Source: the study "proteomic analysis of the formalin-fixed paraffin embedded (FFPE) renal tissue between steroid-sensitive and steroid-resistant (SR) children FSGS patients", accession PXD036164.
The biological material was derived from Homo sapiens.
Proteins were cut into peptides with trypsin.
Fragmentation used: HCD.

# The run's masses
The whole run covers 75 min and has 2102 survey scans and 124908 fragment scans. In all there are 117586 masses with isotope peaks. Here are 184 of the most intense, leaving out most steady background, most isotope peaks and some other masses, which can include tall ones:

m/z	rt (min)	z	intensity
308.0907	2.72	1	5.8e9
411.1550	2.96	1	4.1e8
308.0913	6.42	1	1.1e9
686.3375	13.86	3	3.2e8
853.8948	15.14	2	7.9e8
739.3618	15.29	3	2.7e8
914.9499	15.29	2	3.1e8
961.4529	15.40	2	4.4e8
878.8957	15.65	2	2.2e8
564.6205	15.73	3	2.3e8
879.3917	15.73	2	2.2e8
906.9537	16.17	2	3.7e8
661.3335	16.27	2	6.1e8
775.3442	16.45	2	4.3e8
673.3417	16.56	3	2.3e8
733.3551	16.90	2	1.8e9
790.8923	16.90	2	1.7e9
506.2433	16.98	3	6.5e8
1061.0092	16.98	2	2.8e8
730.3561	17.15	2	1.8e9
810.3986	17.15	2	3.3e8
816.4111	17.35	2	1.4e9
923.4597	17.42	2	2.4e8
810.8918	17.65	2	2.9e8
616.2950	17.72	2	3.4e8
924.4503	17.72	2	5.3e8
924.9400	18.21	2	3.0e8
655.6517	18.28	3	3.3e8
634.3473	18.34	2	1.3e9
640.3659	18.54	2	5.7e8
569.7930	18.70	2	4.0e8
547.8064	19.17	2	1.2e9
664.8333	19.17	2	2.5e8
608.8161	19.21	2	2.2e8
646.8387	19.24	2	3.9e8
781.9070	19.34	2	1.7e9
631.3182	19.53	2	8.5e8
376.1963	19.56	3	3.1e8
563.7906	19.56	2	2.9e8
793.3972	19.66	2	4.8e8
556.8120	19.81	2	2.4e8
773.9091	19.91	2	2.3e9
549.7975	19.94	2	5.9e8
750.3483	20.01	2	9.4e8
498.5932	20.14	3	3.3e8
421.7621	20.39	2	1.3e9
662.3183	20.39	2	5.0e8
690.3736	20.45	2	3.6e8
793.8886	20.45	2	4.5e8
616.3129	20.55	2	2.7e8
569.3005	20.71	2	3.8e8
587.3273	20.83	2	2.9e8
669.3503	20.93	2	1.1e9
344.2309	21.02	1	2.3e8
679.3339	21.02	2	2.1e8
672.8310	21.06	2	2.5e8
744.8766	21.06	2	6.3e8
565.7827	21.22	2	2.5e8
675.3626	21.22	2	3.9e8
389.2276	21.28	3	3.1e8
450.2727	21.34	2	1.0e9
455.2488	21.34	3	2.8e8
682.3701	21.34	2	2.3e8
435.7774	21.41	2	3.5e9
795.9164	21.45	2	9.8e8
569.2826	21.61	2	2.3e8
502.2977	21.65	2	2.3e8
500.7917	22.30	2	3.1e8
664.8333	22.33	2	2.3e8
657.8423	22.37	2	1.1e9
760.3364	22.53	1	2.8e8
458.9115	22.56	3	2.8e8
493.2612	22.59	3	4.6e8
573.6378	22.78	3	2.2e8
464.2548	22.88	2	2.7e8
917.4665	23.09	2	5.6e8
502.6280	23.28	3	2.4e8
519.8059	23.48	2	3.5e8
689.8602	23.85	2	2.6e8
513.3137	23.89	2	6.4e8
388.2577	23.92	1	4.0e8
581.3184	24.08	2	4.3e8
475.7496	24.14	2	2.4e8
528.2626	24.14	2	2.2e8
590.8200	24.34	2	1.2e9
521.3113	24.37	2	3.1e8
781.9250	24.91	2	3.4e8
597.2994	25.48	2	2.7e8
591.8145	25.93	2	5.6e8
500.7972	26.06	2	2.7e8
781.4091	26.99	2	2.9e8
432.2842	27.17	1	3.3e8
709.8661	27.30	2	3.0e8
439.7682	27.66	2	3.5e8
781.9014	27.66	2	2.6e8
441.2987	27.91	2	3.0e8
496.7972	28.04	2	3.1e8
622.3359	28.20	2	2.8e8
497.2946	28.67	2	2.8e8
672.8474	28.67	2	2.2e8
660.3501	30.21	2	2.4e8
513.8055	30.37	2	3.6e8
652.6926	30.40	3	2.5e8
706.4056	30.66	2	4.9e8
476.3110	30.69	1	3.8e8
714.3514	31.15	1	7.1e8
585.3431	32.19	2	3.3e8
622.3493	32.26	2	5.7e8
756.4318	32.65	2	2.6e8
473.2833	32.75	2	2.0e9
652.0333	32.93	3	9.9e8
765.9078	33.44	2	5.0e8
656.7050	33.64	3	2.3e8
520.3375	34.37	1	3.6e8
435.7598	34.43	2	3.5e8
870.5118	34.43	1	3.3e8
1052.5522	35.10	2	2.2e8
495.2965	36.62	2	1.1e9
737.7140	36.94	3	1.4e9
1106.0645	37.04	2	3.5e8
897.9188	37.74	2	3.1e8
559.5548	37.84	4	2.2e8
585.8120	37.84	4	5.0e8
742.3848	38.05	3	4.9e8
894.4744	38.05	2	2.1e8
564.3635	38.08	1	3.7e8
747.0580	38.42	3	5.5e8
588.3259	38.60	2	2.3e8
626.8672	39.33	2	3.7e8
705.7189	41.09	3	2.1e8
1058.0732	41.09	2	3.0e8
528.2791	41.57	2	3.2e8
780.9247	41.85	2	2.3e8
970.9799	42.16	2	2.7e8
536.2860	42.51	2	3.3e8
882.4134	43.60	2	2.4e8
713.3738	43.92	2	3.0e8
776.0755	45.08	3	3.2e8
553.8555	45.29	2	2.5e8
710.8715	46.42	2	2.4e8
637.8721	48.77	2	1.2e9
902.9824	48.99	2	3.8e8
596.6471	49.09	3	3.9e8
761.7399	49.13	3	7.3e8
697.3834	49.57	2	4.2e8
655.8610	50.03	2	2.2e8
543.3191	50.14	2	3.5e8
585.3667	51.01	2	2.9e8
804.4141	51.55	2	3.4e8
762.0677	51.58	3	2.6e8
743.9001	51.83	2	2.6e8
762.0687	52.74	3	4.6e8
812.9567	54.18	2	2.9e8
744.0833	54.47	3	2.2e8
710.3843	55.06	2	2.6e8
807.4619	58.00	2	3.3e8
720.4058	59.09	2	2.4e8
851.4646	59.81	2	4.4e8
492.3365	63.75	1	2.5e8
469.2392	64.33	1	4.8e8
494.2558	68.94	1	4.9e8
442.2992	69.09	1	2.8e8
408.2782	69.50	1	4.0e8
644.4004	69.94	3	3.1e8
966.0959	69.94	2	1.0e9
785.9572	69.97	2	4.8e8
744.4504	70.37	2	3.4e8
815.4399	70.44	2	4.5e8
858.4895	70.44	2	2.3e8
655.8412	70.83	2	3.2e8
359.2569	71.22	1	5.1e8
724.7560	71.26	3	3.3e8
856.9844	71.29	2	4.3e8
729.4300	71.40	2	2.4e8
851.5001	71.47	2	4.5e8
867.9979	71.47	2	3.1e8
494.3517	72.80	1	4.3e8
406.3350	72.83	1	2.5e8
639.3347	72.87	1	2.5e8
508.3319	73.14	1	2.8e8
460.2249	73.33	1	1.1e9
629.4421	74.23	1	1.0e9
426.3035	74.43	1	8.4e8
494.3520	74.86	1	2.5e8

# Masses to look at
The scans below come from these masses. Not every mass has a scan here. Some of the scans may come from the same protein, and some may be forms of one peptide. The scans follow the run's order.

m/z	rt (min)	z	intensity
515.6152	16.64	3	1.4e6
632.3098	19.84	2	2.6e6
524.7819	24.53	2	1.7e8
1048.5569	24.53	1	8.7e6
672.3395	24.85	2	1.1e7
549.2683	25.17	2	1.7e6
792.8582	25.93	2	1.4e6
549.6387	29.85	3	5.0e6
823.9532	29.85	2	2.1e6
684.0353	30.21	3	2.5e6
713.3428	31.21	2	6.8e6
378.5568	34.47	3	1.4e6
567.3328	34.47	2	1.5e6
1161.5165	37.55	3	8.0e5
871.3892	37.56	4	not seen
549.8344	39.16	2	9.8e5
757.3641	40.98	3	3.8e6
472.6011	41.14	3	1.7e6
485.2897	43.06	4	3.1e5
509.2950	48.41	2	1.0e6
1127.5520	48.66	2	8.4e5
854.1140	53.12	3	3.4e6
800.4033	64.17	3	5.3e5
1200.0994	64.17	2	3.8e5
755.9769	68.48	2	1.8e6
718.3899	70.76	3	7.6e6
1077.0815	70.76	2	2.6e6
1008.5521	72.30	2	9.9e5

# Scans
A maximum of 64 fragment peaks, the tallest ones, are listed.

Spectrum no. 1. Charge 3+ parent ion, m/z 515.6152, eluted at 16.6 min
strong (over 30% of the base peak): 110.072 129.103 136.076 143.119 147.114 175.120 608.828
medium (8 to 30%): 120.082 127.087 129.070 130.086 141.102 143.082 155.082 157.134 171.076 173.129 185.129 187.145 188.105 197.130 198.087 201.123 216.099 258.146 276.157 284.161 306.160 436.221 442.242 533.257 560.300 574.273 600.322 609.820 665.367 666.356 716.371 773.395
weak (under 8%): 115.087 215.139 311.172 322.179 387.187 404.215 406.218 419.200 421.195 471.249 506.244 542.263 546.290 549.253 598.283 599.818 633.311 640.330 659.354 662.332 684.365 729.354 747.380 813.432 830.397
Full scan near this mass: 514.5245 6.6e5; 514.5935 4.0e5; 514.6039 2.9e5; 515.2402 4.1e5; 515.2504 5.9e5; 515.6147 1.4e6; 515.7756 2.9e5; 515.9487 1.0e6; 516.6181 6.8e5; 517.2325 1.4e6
Candidate: NTLPTK[+14.0157]ETIEQEK
Probability correct: 65%
Other possibilities: NTLPTKE[+14.0157]TIEQEK, 20%; something else, 15%
Localization is not certain.
Annotated peaks, taking the likeliest candidate:
y1: 147.114
y2: 276.157
y3: 404.215
y4: 533.257
y6: 747.380
y9++: 560.300
y10++: 608.828
y10+++: 406.218
y11++: 665.367
b2: 216.099
y1-H2O: 129.103
y1-NH3: 130.086
y2-H2O: 258.146
y3-NH3: 387.187
y10-H2O++: 599.818
y10-NH3++: 600.322
b2-H2O: 198.087
b3-H2O: 311.172
a2: 188.105

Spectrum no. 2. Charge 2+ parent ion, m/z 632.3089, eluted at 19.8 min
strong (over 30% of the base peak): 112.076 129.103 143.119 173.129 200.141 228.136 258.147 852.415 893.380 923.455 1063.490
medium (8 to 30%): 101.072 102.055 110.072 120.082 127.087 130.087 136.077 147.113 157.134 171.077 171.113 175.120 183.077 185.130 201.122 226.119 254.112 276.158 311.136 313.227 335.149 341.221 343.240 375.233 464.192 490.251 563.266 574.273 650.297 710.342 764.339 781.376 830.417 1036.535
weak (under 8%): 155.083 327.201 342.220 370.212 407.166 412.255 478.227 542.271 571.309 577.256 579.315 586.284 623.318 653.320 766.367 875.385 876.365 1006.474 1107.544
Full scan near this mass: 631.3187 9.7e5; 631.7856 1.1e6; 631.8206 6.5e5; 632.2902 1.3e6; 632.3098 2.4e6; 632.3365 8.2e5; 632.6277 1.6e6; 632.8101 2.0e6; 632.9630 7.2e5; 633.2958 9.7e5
Candidate: SLGIENSVEC[+57.0215]R
Probability correct: 99%
Other possibilities: nothing close
Annotated peaks:
y1: 175.120
y2: 335.149
y3: 464.192
y4: 563.266
y5: 650.297
y6: 764.339
y7: 893.380
y8: 1006.474
y9: 1063.490
b2: 201.122
b3: 258.147
y7-NH3: 876.365
a2: 173.129
E immonium: 102.055

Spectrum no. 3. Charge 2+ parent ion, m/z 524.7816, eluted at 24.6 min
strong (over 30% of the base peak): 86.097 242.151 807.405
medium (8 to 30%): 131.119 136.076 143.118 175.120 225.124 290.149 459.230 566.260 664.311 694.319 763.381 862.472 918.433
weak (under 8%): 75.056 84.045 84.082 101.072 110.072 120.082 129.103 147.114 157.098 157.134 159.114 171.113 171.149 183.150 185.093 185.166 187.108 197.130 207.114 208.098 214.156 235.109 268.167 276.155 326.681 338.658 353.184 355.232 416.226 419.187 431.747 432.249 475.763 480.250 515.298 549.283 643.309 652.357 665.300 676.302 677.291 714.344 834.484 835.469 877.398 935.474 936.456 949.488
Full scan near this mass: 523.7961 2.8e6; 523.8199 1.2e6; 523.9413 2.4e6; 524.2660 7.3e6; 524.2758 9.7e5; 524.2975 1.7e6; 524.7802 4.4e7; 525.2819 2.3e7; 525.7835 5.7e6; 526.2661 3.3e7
Candidate: IQLQFEDR
Probability correct: 99%
Other possibilities: nothing close
Annotated peaks:
y1: 175.120
y2: 290.149
y3: 419.187
y4: 566.260
y5: 694.319
y6: 807.405
b2: 242.151
b3: 355.232
y5-H2O: 676.302
y5-NH3: 677.291
y5-H2O++: 338.658
y7-NH3: 918.433
y7-H2O++: 459.230
b2-NH3: 225.124
a2: 214.156
E-H2O immonium: 84.045
L/I immonium: 86.097
Q immonium: 101.072
F immonium: 120.082

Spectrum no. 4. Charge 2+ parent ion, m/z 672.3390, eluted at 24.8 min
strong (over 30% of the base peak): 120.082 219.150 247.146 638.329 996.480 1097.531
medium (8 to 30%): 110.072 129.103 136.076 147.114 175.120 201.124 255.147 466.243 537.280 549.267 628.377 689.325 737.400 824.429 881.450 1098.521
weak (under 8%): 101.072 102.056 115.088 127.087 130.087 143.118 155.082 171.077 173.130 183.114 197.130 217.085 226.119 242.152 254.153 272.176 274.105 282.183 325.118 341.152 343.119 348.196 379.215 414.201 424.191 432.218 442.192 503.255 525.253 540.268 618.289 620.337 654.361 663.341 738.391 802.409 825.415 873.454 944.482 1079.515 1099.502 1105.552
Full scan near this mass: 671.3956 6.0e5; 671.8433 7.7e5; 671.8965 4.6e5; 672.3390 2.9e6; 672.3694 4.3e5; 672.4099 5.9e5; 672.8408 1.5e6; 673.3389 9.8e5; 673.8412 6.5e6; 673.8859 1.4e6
Candidate: FVTDGSVTASGFR
Probability correct: 99%
Other possibilities: nothing close
Annotated peaks:
y1: 175.120
y3: 379.215
y4: 466.243
y5: 537.280
y6: 638.329
y7: 737.400
y8: 824.429
y9: 881.450
y10: 996.480
y11: 1097.531
y11++: 549.267
b2: 247.146
b3: 348.196
y11-H2O: 1079.515
y11-H2O++: 540.268
a2: 219.150
int VT-CO: 173.130
int VT-H2O: 183.114
int VT: 201.124
int TD: 217.085
int TDG: 274.105
F immonium: 120.082

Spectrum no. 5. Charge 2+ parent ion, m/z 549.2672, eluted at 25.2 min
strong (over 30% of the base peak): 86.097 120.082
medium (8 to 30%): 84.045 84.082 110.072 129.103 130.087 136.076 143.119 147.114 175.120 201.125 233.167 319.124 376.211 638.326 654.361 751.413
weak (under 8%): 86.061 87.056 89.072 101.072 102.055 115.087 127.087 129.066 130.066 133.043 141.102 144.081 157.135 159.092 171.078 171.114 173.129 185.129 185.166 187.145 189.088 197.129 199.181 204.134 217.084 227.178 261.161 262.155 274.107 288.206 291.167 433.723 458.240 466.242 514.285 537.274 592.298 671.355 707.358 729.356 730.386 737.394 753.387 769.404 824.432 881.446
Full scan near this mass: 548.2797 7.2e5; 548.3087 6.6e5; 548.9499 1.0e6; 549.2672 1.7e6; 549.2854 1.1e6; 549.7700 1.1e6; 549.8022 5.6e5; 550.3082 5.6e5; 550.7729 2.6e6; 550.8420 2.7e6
Relative to scan 4, this peptide measures about 246.14 Da lighter. Shared peaks include scan 4's y1, y4, y5, y6, y7, y8 and y9.
Candidate: TDGSVTASGFR
Probability correct: 90%
Other possibilities: nothing close
Annotated peaks:
y1: 175.120
y4: 466.242
y5: 537.274
y6: 638.326
y7: 737.394
y8: 824.432
y9: 881.446
b2: 217.084
b3: 274.107
a2: 189.088
F immonium: 120.082

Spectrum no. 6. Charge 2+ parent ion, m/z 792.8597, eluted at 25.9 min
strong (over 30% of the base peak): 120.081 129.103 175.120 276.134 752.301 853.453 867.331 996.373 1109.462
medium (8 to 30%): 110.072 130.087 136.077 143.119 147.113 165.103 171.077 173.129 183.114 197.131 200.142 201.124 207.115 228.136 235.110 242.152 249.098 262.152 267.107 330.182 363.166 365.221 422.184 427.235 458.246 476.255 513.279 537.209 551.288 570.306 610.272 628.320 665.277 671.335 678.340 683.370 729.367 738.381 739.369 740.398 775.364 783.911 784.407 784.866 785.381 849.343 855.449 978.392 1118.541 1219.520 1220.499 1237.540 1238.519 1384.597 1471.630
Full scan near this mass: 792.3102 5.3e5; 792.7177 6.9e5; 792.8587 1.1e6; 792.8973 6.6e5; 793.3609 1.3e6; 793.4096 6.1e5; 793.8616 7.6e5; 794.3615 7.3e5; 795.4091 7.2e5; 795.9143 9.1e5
Candidate: ISFQLEDSQDC[+57.0215]SR
Probability correct: 99%
Other possibilities: nothing close
Annotated peaks:
y1: 175.120
y2: 262.152
y3: 422.184
y4: 537.209
y5: 665.277
y6: 752.301
y7: 867.331
y8: 996.373
y9: 1109.462
y11: 1384.597
y12: 1471.630
b2: 201.124
b4: 476.255
y10-H2O: 1219.520
y10-NH3: 1220.499
b2-H2O: 183.114
b3-H2O: 330.182
b4-H2O: 458.246
a2: 173.129
int SF-CO: 207.115
int SF: 235.110
int QL: 242.152
int FQ: 276.134
int SFQ: 363.166
F immonium: 120.081

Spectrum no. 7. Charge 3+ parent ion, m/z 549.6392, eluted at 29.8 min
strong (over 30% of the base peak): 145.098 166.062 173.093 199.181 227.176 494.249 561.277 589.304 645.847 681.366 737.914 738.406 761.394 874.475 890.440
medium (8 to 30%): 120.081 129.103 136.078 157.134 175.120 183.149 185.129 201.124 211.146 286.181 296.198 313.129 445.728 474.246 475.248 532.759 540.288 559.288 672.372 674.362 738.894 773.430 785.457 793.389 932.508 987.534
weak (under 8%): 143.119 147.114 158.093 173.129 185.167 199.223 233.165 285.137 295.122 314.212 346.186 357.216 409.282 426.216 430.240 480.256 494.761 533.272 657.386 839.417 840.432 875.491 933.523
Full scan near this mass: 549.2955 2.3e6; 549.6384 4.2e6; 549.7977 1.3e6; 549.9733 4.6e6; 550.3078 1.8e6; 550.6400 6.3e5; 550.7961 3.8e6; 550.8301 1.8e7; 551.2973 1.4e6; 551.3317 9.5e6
Candidate: TALALLDRPSEYAAR
Probability correct: 99%
Other possibilities: nothing close
Annotated peaks:
y1: 175.120
y4: 480.256
y7: 793.389
y8++: 475.248
y9++: 532.759
y10++: 589.304
y11++: 645.847
y12++: 681.366
y13++: 737.914
y14++: 773.430
b2: 173.093
b3: 286.181
b4: 357.216
y1-NH3: 158.093
y12-H2O++: 672.372
a2: 145.098
Y immonium: 136.078

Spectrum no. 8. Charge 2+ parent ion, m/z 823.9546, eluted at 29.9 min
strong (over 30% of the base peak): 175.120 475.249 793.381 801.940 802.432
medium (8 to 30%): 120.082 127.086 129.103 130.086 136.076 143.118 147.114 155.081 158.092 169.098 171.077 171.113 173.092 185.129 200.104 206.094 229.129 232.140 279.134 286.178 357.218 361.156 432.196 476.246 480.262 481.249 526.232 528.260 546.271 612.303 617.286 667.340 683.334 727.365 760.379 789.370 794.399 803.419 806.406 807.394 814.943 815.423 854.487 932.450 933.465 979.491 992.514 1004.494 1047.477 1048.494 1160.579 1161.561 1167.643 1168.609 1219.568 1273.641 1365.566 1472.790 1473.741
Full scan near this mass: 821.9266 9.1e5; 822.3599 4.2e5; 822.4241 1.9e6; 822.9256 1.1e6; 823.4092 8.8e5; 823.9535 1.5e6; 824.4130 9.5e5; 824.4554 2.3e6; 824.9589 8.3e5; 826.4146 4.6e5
Same neutral mass as scan 7, in a different charge state and at about the same time. The peaks in common include scan 7's b2, b3, b4, y1, y4, y7 and y8++.
Candidate: TALALLDRPSEYAAR
Probability correct: 99%
Other possibilities: nothing close
Annotated peaks:
y1: 175.120
y4: 480.262
y7: 793.381
y8++: 475.249
b2: 173.092
b3: 286.178
b4: 357.218
b11: 1167.643
b14: 1472.790
y1-NH3: 158.092
y2-NH3: 229.129
y8-NH3: 932.450
y9-NH3: 1047.477
y10-NH3: 1160.579
y11-NH3: 1273.641
b2-H2O: 155.081
prec-H2O++: 814.943
prec-NH3++: 815.423
int AL: 185.129
Y immonium: 136.076

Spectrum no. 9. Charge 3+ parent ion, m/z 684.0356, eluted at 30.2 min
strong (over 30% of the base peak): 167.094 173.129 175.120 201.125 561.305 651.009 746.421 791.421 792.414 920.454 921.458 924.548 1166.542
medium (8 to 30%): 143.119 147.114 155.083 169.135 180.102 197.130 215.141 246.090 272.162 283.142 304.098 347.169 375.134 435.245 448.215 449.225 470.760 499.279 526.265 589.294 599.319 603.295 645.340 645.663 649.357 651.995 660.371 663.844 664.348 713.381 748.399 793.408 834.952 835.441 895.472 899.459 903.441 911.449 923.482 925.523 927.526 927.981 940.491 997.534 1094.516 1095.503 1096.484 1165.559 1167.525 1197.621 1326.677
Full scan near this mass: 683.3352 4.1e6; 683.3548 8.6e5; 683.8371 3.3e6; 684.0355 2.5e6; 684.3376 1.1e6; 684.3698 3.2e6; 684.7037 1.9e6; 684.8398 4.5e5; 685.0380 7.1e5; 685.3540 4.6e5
Candidate: VPGQSGVVESIGH[+57.0215]PTLPYR
Probability correct: 90%
Other possibilities: nothing close
Annotated peaks:
y1: 175.120
y5: 649.357
y6: 746.421
y7++: 470.760
y8: 997.534
y10: 1197.621
y10++: 599.319
y11: 1326.677
y11++: 663.844
y12++: 713.381
y14++: 791.421
y15++: 834.952
y18+++: 651.009
b2: 197.130
b6: 526.265
b10: 940.491
y7-NH3: 923.482
b9-H2O: 835.441
a2: 169.135
int PGQ: 283.142
y11++ 13C: 664.348

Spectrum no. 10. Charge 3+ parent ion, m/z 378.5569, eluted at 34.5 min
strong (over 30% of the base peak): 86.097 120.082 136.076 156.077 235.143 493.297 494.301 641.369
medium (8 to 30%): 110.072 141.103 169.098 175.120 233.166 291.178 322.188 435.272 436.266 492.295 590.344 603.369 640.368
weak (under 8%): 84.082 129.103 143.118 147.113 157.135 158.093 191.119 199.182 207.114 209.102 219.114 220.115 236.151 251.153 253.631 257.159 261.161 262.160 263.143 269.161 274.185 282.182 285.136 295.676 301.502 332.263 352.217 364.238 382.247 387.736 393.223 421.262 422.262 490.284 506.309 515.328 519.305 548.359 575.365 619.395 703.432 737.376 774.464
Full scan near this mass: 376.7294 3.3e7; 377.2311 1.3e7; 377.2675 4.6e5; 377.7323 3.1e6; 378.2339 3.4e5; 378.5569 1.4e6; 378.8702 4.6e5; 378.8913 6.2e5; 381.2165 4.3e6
Candidate: YVPAIAHLIH
Probability correct: 98%
Other possibilities: nothing close
Annotated peaks:
y1: 156.077
y2: 269.161
y3: 382.247
y4: 519.305
y5: 590.344
y5++: 295.676
y6: 703.432
y6++: 352.217
y7: 774.464
y7++: 387.736
y8++: 436.266
y8+++: 291.178
b2: 263.143
y2-H2O: 251.153
y3-H2O: 364.238
a2: 235.143
int PA-CO: 141.103
int PA: 169.098
int PAI: 282.182
int IAH: 322.188
int IAHL: 435.272
L/I immonium: 86.097
H immonium: 110.072
Y immonium: 136.076

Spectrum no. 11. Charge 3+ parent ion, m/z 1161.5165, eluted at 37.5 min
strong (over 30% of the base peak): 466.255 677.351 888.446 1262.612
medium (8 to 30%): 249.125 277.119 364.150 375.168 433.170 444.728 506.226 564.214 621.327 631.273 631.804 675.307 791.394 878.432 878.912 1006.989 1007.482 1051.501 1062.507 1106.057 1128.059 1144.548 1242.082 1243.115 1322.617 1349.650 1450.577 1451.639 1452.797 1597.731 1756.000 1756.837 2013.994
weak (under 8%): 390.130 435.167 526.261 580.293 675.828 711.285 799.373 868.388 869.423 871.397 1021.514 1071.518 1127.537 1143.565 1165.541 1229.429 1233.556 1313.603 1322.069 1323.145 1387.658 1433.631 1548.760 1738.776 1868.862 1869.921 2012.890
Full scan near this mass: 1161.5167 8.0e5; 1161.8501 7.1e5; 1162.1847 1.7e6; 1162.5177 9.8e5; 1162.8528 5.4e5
Candidate: FESSMEEC[+57.0215]GGDLQGSIGTFTSPNYPNPNPHGR
Probability correct: 90%
Other possibilities: nothing close
Annotated peaks:
y4: 466.255
y5: 580.293
y6: 677.351
y7: 791.394
y8: 888.446
y8++: 444.728
y9: 1051.501
y9++: 526.261
y10: 1165.541
y11: 1262.612
y11++: 631.804
y12: 1349.650
y12++: 675.307
y14: 1597.731
y14++: 799.373
y19++: 1006.989
y21++: 1127.537
y24++: 1242.082
b2: 277.119
b3: 364.150
b11: 1229.429
y13-NH3: 1433.631
y16-NH3: 1738.776
y16-H2O++: 869.423
y20-NH3++: 1062.507
y24-NH3++: 1233.556
y25-NH3++: 1313.603
b4-H2O: 433.170
b5-H2O: 564.214
a2: 249.125
int PNY: 375.168

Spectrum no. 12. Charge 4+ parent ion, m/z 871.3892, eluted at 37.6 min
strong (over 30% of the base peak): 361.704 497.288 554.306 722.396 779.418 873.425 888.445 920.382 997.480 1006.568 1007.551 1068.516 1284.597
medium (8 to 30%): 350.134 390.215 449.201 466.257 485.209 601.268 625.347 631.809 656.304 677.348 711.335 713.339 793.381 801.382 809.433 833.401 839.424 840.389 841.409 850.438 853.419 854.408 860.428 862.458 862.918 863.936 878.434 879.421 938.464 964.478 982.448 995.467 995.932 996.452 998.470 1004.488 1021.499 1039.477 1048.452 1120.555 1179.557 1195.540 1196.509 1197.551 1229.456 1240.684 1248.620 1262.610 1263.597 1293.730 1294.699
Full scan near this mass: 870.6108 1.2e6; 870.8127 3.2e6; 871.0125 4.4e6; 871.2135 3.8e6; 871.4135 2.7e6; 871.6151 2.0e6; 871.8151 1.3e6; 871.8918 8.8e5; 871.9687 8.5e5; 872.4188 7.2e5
The same neutral mass as scan 11, in a different charge state and at about the same time. Recurring here: scan 11's y4, y6, y8, y11 and y11++.
Candidate: FESSMEEC[+57.0215]GGDLQGSIGTFTSPNYPNPNPHGR
Probability correct: 60%
Other possibilities: something else, 40%
Annotated peaks:
y4: 466.257
y6: 677.348
y8: 888.445
y11: 1262.610
y11++: 631.809
y16++: 878.434
y15-NH3++: 841.409
y19-NH3++: 998.470

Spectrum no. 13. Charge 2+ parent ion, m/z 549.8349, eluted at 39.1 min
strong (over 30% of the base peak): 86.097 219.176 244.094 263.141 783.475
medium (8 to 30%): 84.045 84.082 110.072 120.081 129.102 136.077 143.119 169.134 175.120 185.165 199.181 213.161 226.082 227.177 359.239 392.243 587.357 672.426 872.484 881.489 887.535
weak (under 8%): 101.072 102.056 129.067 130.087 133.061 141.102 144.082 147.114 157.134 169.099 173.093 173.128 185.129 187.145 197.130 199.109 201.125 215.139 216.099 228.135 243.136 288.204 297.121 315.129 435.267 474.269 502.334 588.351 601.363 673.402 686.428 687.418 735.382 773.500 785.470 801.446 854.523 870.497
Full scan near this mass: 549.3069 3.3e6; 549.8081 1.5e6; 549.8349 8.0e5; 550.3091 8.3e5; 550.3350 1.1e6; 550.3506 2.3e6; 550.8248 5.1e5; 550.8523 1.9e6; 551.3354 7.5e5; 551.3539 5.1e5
Candidate: LLAEAALELR
Probability correct: 99%
Other possibilities: nothing close
Annotated peaks:
y1: 175.120
y2: 288.204
y5: 601.363
y7: 801.446
y8: 872.484
b2: 227.177
a2: 199.181
E-H2O immonium: 84.045
L/I immonium: 86.097
E immonium: 102.056

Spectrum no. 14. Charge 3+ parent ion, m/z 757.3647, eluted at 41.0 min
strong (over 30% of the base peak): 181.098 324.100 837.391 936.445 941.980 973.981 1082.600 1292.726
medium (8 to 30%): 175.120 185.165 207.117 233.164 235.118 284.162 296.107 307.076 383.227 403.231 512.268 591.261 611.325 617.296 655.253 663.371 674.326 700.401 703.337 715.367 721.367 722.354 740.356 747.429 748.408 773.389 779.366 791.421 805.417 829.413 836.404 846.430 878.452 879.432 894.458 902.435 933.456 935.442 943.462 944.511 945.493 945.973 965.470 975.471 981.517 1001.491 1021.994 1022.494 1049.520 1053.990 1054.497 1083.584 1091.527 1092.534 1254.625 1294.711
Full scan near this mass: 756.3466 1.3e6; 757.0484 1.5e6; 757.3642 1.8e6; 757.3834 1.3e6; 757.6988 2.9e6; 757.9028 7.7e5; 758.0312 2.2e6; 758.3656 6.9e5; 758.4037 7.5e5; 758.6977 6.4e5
Candidate: YC[+57.0215]GTDM[+15.9949]PHPITSFSSALTLR
Probability correct: 90%
Other possibilities: nothing close
Annotated peaks:
y1: 175.120
y7: 747.429
y9: 981.517
y10: 1082.600
y12: 1292.726
y17++: 945.493
y18++: 973.981
y19++: 1053.990
b2: 324.100
y18-CH4SO++: 941.980
y18-NH3++: 965.470
y19-CH4SO++: 1021.994
a2: 296.107
y19-CH4SO++ 13C: 1022.494
y19++ 13C: 1054.497

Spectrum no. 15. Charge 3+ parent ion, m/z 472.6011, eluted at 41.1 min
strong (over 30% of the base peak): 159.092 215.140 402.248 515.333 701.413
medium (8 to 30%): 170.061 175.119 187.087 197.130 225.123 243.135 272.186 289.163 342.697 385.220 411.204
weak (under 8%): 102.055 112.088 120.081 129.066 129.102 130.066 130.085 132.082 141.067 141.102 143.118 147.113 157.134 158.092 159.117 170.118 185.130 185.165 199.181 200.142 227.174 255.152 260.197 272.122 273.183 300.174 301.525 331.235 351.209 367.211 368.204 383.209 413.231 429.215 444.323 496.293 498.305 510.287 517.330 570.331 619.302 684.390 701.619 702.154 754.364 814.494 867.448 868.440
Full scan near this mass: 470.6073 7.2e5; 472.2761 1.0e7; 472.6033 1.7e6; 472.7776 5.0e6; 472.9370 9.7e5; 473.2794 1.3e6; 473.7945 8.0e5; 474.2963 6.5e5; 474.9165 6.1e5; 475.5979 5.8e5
Candidate: TRKEEAWLLNR
Probability correct: 90%
Other possibilities: nothing close
Annotated peaks:
y1: 175.119
y2: 289.163
y3: 402.248
y4: 515.333
y5: 701.413
y5++: 351.209
y1-NH3: 158.092
y3-NH3: 385.220
y4-NH3: 498.305
y5-NH3: 684.390
y5-NH3++: 342.697
int WL: 300.174
E immonium: 102.055
R-NH3 immonium: 112.088
W immonium: 159.092

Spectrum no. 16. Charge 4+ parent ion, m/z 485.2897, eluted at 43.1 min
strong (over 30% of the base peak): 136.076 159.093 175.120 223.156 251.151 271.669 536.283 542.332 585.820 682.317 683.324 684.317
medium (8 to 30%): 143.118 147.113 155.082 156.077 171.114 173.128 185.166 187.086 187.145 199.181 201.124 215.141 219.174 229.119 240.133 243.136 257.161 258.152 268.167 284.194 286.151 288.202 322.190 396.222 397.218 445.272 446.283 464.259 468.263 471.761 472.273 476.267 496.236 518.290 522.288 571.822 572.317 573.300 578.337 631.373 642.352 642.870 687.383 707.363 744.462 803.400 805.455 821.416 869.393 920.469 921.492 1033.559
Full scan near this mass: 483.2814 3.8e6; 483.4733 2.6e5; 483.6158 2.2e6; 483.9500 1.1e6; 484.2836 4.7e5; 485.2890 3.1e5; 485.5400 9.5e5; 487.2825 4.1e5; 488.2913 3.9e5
Candidate: HIAAAIEVHEVLLPGLQK
Probability correct: 99%
Other possibilities: nothing close
Annotated peaks:
y1: 147.113
y4: 445.272
y5: 542.332
y5++: 271.669
b2: 251.151
b3: 322.190
b5: 464.259
b8: 805.455
b9++: 471.761
b10++: 536.283
b11++: 585.820
b12++: 642.352
y2-H2O: 257.161
a2: 223.156
int LPG: 268.167
int PGLQ: 396.222

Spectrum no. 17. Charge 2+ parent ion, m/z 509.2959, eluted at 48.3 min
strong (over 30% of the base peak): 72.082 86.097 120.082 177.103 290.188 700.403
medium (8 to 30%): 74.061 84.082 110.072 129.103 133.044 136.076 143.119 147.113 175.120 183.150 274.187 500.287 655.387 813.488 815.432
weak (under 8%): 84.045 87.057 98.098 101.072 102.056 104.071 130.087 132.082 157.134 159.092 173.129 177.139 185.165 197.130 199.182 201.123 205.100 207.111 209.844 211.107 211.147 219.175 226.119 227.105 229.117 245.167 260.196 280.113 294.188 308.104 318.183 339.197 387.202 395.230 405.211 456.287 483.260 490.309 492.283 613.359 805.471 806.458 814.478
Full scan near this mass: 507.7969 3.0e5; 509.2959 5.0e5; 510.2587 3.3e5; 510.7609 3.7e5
Candidate: [+57.0215]-FLSLPEVR
Probability correct: 85%
Other possibilities: something else, 15%
Annotated peaks:
y1: 175.120
y2: 274.187
y4: 500.287
y5: 613.359
y6: 700.403
y7: 813.488
b1: 205.100
b2: 318.183
b3: 405.211
y4-NH3: 483.260
b3-H2O: 387.202
a1: 177.103
a2: 290.188
int LS-CO: 173.129
int LP-CO: 183.150
int LS: 201.123
int LP: 211.147
int PE: 227.105
V immonium: 72.082
E-H2O immonium: 84.045
L/I immonium: 86.097
E immonium: 102.056
F immonium: 120.082

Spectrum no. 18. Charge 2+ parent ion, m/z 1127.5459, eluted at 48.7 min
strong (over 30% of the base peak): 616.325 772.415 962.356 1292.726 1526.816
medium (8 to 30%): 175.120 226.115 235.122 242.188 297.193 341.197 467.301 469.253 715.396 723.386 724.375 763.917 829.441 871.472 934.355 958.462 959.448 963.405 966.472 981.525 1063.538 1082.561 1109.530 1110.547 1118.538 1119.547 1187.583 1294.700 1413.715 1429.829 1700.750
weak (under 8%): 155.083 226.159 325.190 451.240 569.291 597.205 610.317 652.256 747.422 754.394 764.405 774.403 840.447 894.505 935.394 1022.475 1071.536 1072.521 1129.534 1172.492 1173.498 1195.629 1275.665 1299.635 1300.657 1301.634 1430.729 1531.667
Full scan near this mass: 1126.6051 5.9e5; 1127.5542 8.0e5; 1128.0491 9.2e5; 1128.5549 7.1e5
Relative to scan 14, the neutral mass is about 16.00 Da lighter. Recurring here: that scan's y1, y7, y9 and y12.
Candidate: YC[+57.0215]GTDMPHPITSFSSALTLR
Probability correct: 90%
Other possibilities: nothing close
Annotated peaks:
y1: 175.120
y7: 747.422
y8: 894.505
y9: 981.525
y12: 1292.726
y13++: 715.396
y14: 1526.816
y14++: 763.917
y15++: 829.441
b5: 597.205
b8: 962.356
b10: 1172.492
a8: 934.355
prec-H2O++: 1118.538
b10 13C: 1173.498

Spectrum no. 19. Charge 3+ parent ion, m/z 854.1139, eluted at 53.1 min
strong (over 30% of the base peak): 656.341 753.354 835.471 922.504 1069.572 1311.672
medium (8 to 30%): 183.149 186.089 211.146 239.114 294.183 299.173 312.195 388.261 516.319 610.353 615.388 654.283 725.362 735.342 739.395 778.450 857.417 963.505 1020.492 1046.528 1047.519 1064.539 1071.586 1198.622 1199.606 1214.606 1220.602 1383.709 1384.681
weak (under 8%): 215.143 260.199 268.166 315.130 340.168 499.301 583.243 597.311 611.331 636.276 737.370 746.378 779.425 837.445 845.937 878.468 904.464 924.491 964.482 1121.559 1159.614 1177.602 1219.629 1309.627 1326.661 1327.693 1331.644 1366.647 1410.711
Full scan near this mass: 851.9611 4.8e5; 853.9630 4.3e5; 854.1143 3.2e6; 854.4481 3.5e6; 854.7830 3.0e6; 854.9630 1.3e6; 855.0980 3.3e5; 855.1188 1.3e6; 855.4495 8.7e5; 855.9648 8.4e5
Candidate: none found

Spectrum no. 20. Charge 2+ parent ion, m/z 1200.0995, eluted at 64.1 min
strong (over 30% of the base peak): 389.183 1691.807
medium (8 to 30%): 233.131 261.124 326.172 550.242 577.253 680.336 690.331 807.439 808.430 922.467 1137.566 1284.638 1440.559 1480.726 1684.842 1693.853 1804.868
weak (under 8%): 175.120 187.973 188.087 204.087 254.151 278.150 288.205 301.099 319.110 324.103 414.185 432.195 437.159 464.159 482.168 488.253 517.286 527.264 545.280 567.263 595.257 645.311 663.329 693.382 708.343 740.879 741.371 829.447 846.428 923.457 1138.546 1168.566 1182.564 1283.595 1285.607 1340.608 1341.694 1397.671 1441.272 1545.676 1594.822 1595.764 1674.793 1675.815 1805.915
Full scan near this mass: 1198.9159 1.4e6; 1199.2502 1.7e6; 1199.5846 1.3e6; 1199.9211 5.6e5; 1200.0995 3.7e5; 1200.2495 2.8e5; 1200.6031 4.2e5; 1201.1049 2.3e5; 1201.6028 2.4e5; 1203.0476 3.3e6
Candidate: YC[+57.0215]GTLLPNPVFSQN[+0.9840]NELYLR
Probability correct: 90%
Other possibilities: YC[+57.0215]GTLLPNPVFSQNN[+0.9840]ELYLR, 5%
Localization is not certain.
Annotated peaks, taking the likeliest candidate:
y1: 175.120
y2: 288.205
y6: 807.439
y7: 922.467
y9: 1137.566
y10: 1284.638
y12++: 740.879
y14++: 846.428
b2: 324.103
b4: 482.168
b5: 595.257
b6: 708.343
b4-H2O: 464.159
b5-H2O: 577.253
b6-H2O: 690.331
a5: 567.263
int C[+57.0215]GT-H2O: 301.099
int C[+57.0215]GT: 319.110
int C[+57.0215]GTL: 432.195

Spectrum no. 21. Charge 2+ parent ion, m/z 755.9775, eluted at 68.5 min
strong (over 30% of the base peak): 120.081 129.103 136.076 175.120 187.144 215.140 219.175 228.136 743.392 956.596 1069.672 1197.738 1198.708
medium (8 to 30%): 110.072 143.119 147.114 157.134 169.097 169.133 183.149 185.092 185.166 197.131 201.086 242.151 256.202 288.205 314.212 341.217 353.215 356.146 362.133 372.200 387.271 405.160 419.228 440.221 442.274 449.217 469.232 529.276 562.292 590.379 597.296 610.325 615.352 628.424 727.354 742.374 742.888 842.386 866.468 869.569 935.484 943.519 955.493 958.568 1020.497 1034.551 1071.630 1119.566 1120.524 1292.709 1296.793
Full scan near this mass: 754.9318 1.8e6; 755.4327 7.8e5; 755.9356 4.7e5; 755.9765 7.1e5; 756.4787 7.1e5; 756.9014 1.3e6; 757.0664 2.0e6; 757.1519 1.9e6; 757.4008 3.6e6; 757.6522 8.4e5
Candidate: TLVQLSLQQLVLR
Probability correct: 99%
Other possibilities: nothing close
Annotated peaks:
y1: 175.120
y2: 288.205
y3: 387.271
y5: 628.424
y7: 869.569
y8: 956.596
y9: 1069.672
y10: 1197.738
y11: 1296.793
b2: 215.140
b3: 314.212
b4: 442.274
y10-H2O++: 590.379
b2-H2O: 197.131
a2: 187.144

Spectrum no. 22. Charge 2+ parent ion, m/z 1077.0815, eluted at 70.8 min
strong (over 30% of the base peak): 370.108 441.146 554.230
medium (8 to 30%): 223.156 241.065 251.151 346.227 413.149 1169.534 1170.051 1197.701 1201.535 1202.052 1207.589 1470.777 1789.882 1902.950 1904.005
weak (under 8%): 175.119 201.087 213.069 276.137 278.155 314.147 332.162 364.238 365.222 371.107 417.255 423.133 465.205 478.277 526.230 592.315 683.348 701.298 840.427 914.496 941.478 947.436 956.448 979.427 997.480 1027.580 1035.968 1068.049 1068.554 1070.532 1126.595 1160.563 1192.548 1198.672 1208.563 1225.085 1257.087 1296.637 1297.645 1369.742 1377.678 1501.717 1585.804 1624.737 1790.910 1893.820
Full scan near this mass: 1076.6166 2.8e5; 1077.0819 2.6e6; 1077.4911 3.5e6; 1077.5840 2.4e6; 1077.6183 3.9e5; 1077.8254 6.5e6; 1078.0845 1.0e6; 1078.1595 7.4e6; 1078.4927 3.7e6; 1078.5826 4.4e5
Candidate: HILGFDTGDAVLNEAAQILR
Probability correct: 90%
Other possibilities: nothing close
Annotated peaks:
y1: 175.119
y8: 914.496
y9: 1027.580
y11: 1197.701
y13: 1369.742
y14: 1470.777
y15: 1585.804
y17: 1789.882
b2: 251.151
b3: 364.238
b6: 683.348
b9: 956.448
b3-H2O: 346.227
a2: 223.156
prec-H2O++: 1068.049
prec-NH3++: 1068.554

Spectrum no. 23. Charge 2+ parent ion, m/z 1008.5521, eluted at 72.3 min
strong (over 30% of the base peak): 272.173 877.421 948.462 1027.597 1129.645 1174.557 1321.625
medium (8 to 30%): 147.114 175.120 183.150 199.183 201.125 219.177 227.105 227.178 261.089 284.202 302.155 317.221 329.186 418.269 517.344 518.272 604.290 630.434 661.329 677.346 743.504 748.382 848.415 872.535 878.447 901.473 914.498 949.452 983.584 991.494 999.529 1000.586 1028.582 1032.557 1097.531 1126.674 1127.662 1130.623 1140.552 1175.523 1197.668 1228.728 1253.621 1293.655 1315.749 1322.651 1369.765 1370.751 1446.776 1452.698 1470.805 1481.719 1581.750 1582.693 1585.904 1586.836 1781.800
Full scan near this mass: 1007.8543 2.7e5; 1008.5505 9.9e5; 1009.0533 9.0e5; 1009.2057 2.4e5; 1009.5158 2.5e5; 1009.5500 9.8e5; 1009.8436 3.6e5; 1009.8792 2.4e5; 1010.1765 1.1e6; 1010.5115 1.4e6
Against scan 22, this peptide measures about 137.06 Da lighter. Recurring here: that scan's y1, y8, y9, y13 and y14. Shifted by that mass: that scan's b3 to 227.178 (b2 here).
Candidate: ILGFDTGDAVLNEAAQILR
Probability correct: 90%
Other possibilities: nothing close
Annotated peaks:
y1: 175.120
y8: 914.498
y9: 1027.597
y10: 1126.674
y13: 1369.765
y14: 1470.805
b2: 227.178
b3: 284.202
a2: 199.183
prec-H2O++: 999.529

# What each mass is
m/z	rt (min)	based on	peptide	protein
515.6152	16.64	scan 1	NTLPTK[+14.0157]ETIEQEK (site uncertain)	TMSB10
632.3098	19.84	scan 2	SLGIENSVEC[+57.0215]R	CUBN
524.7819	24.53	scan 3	IQLQFEDR	CUBN
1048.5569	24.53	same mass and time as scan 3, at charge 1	IQLQFEDR	CUBN
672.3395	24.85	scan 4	FVTDGSVTASGFR	CUBN
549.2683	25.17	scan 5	TDGSVTASGFR	CUBN
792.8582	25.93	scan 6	ISFQLEDSQDC[+57.0215]SR	CUBN
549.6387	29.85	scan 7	TALALLDRPSEYAAR	ANXA13
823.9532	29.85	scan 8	TALALLDRPSEYAAR	ANXA13
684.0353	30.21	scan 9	VPGQSGVVESIGH[+57.0215]PTLPYR	CUBN
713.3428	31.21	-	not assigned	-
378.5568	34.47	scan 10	YVPAIAHLIH	CPVL
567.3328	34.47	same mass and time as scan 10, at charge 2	YVPAIAHLIH	CPVL
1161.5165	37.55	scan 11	FESSMEEC[+57.0215]GGDLQGSIGTFTSPNYPNPNPHGR	CUBN
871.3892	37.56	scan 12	FESSMEEC[+57.0215]GGDLQGSIGTFTSPNYPNPNPHGR (uncertain)	CUBN, if the peptide is right
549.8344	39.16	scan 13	LLAEAALELR	ZFYVE19
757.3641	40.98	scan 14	YC[+57.0215]GTDM[+15.9949]PHPITSFSSALTLR	CUBN
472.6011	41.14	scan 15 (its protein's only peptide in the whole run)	TRKEEAWLLNR	CEP131 (rests on one peptide)
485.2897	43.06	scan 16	HIAAAIEVHEVLLPGLQK	FH
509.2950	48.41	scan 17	[+57.0215]-FLSLPEVR	CPVL
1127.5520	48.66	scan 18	YC[+57.0215]GTDMPHPITSFSSALTLR	CUBN
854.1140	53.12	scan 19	not assigned	-
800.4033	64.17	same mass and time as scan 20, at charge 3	YC[+57.0215]GTLLPNPVFSQN[+0.9840]NELYLR (site uncertain)	CUBN
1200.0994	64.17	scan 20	YC[+57.0215]GTLLPNPVFSQN[+0.9840]NELYLR (site uncertain)	CUBN
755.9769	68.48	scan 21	TLVQLSLQQLVLR	ERMP1
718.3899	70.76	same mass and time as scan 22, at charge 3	HILGFDTGDAVLNEAAQILR	RTRAF
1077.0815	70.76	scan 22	HILGFDTGDAVLNEAAQILR	RTRAF
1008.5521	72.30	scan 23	ILGFDTGDAVLNEAAQILR	RTRAF

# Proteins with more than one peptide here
- Scans 2, 3, 4, 5, 6, 9, 11, 14, 18 and 20: 9 peptides of Cubilin (CUBN, O60494). These scans cover residues 1696-1715, 1781-1793, 2259-2266, 2340-2358, 2430-2442, 2445-2476, 3439-3449 and 3469-3488 of its 3623 residues. Scan 12 may belong here too.
- Scans 10 and 17: 2 peptides of Probable serine carboxypeptidase CPVL (CPVL, Q9H3G5). These scans cover residues 209-218 and 332-339 of its 476 residues.
- Scans 22 and 23: 2 peptides of RNA transcription, translation and transport factor protein (RTRAF, Q9Y224). These scans cover residues 186-205 of its 244 residues.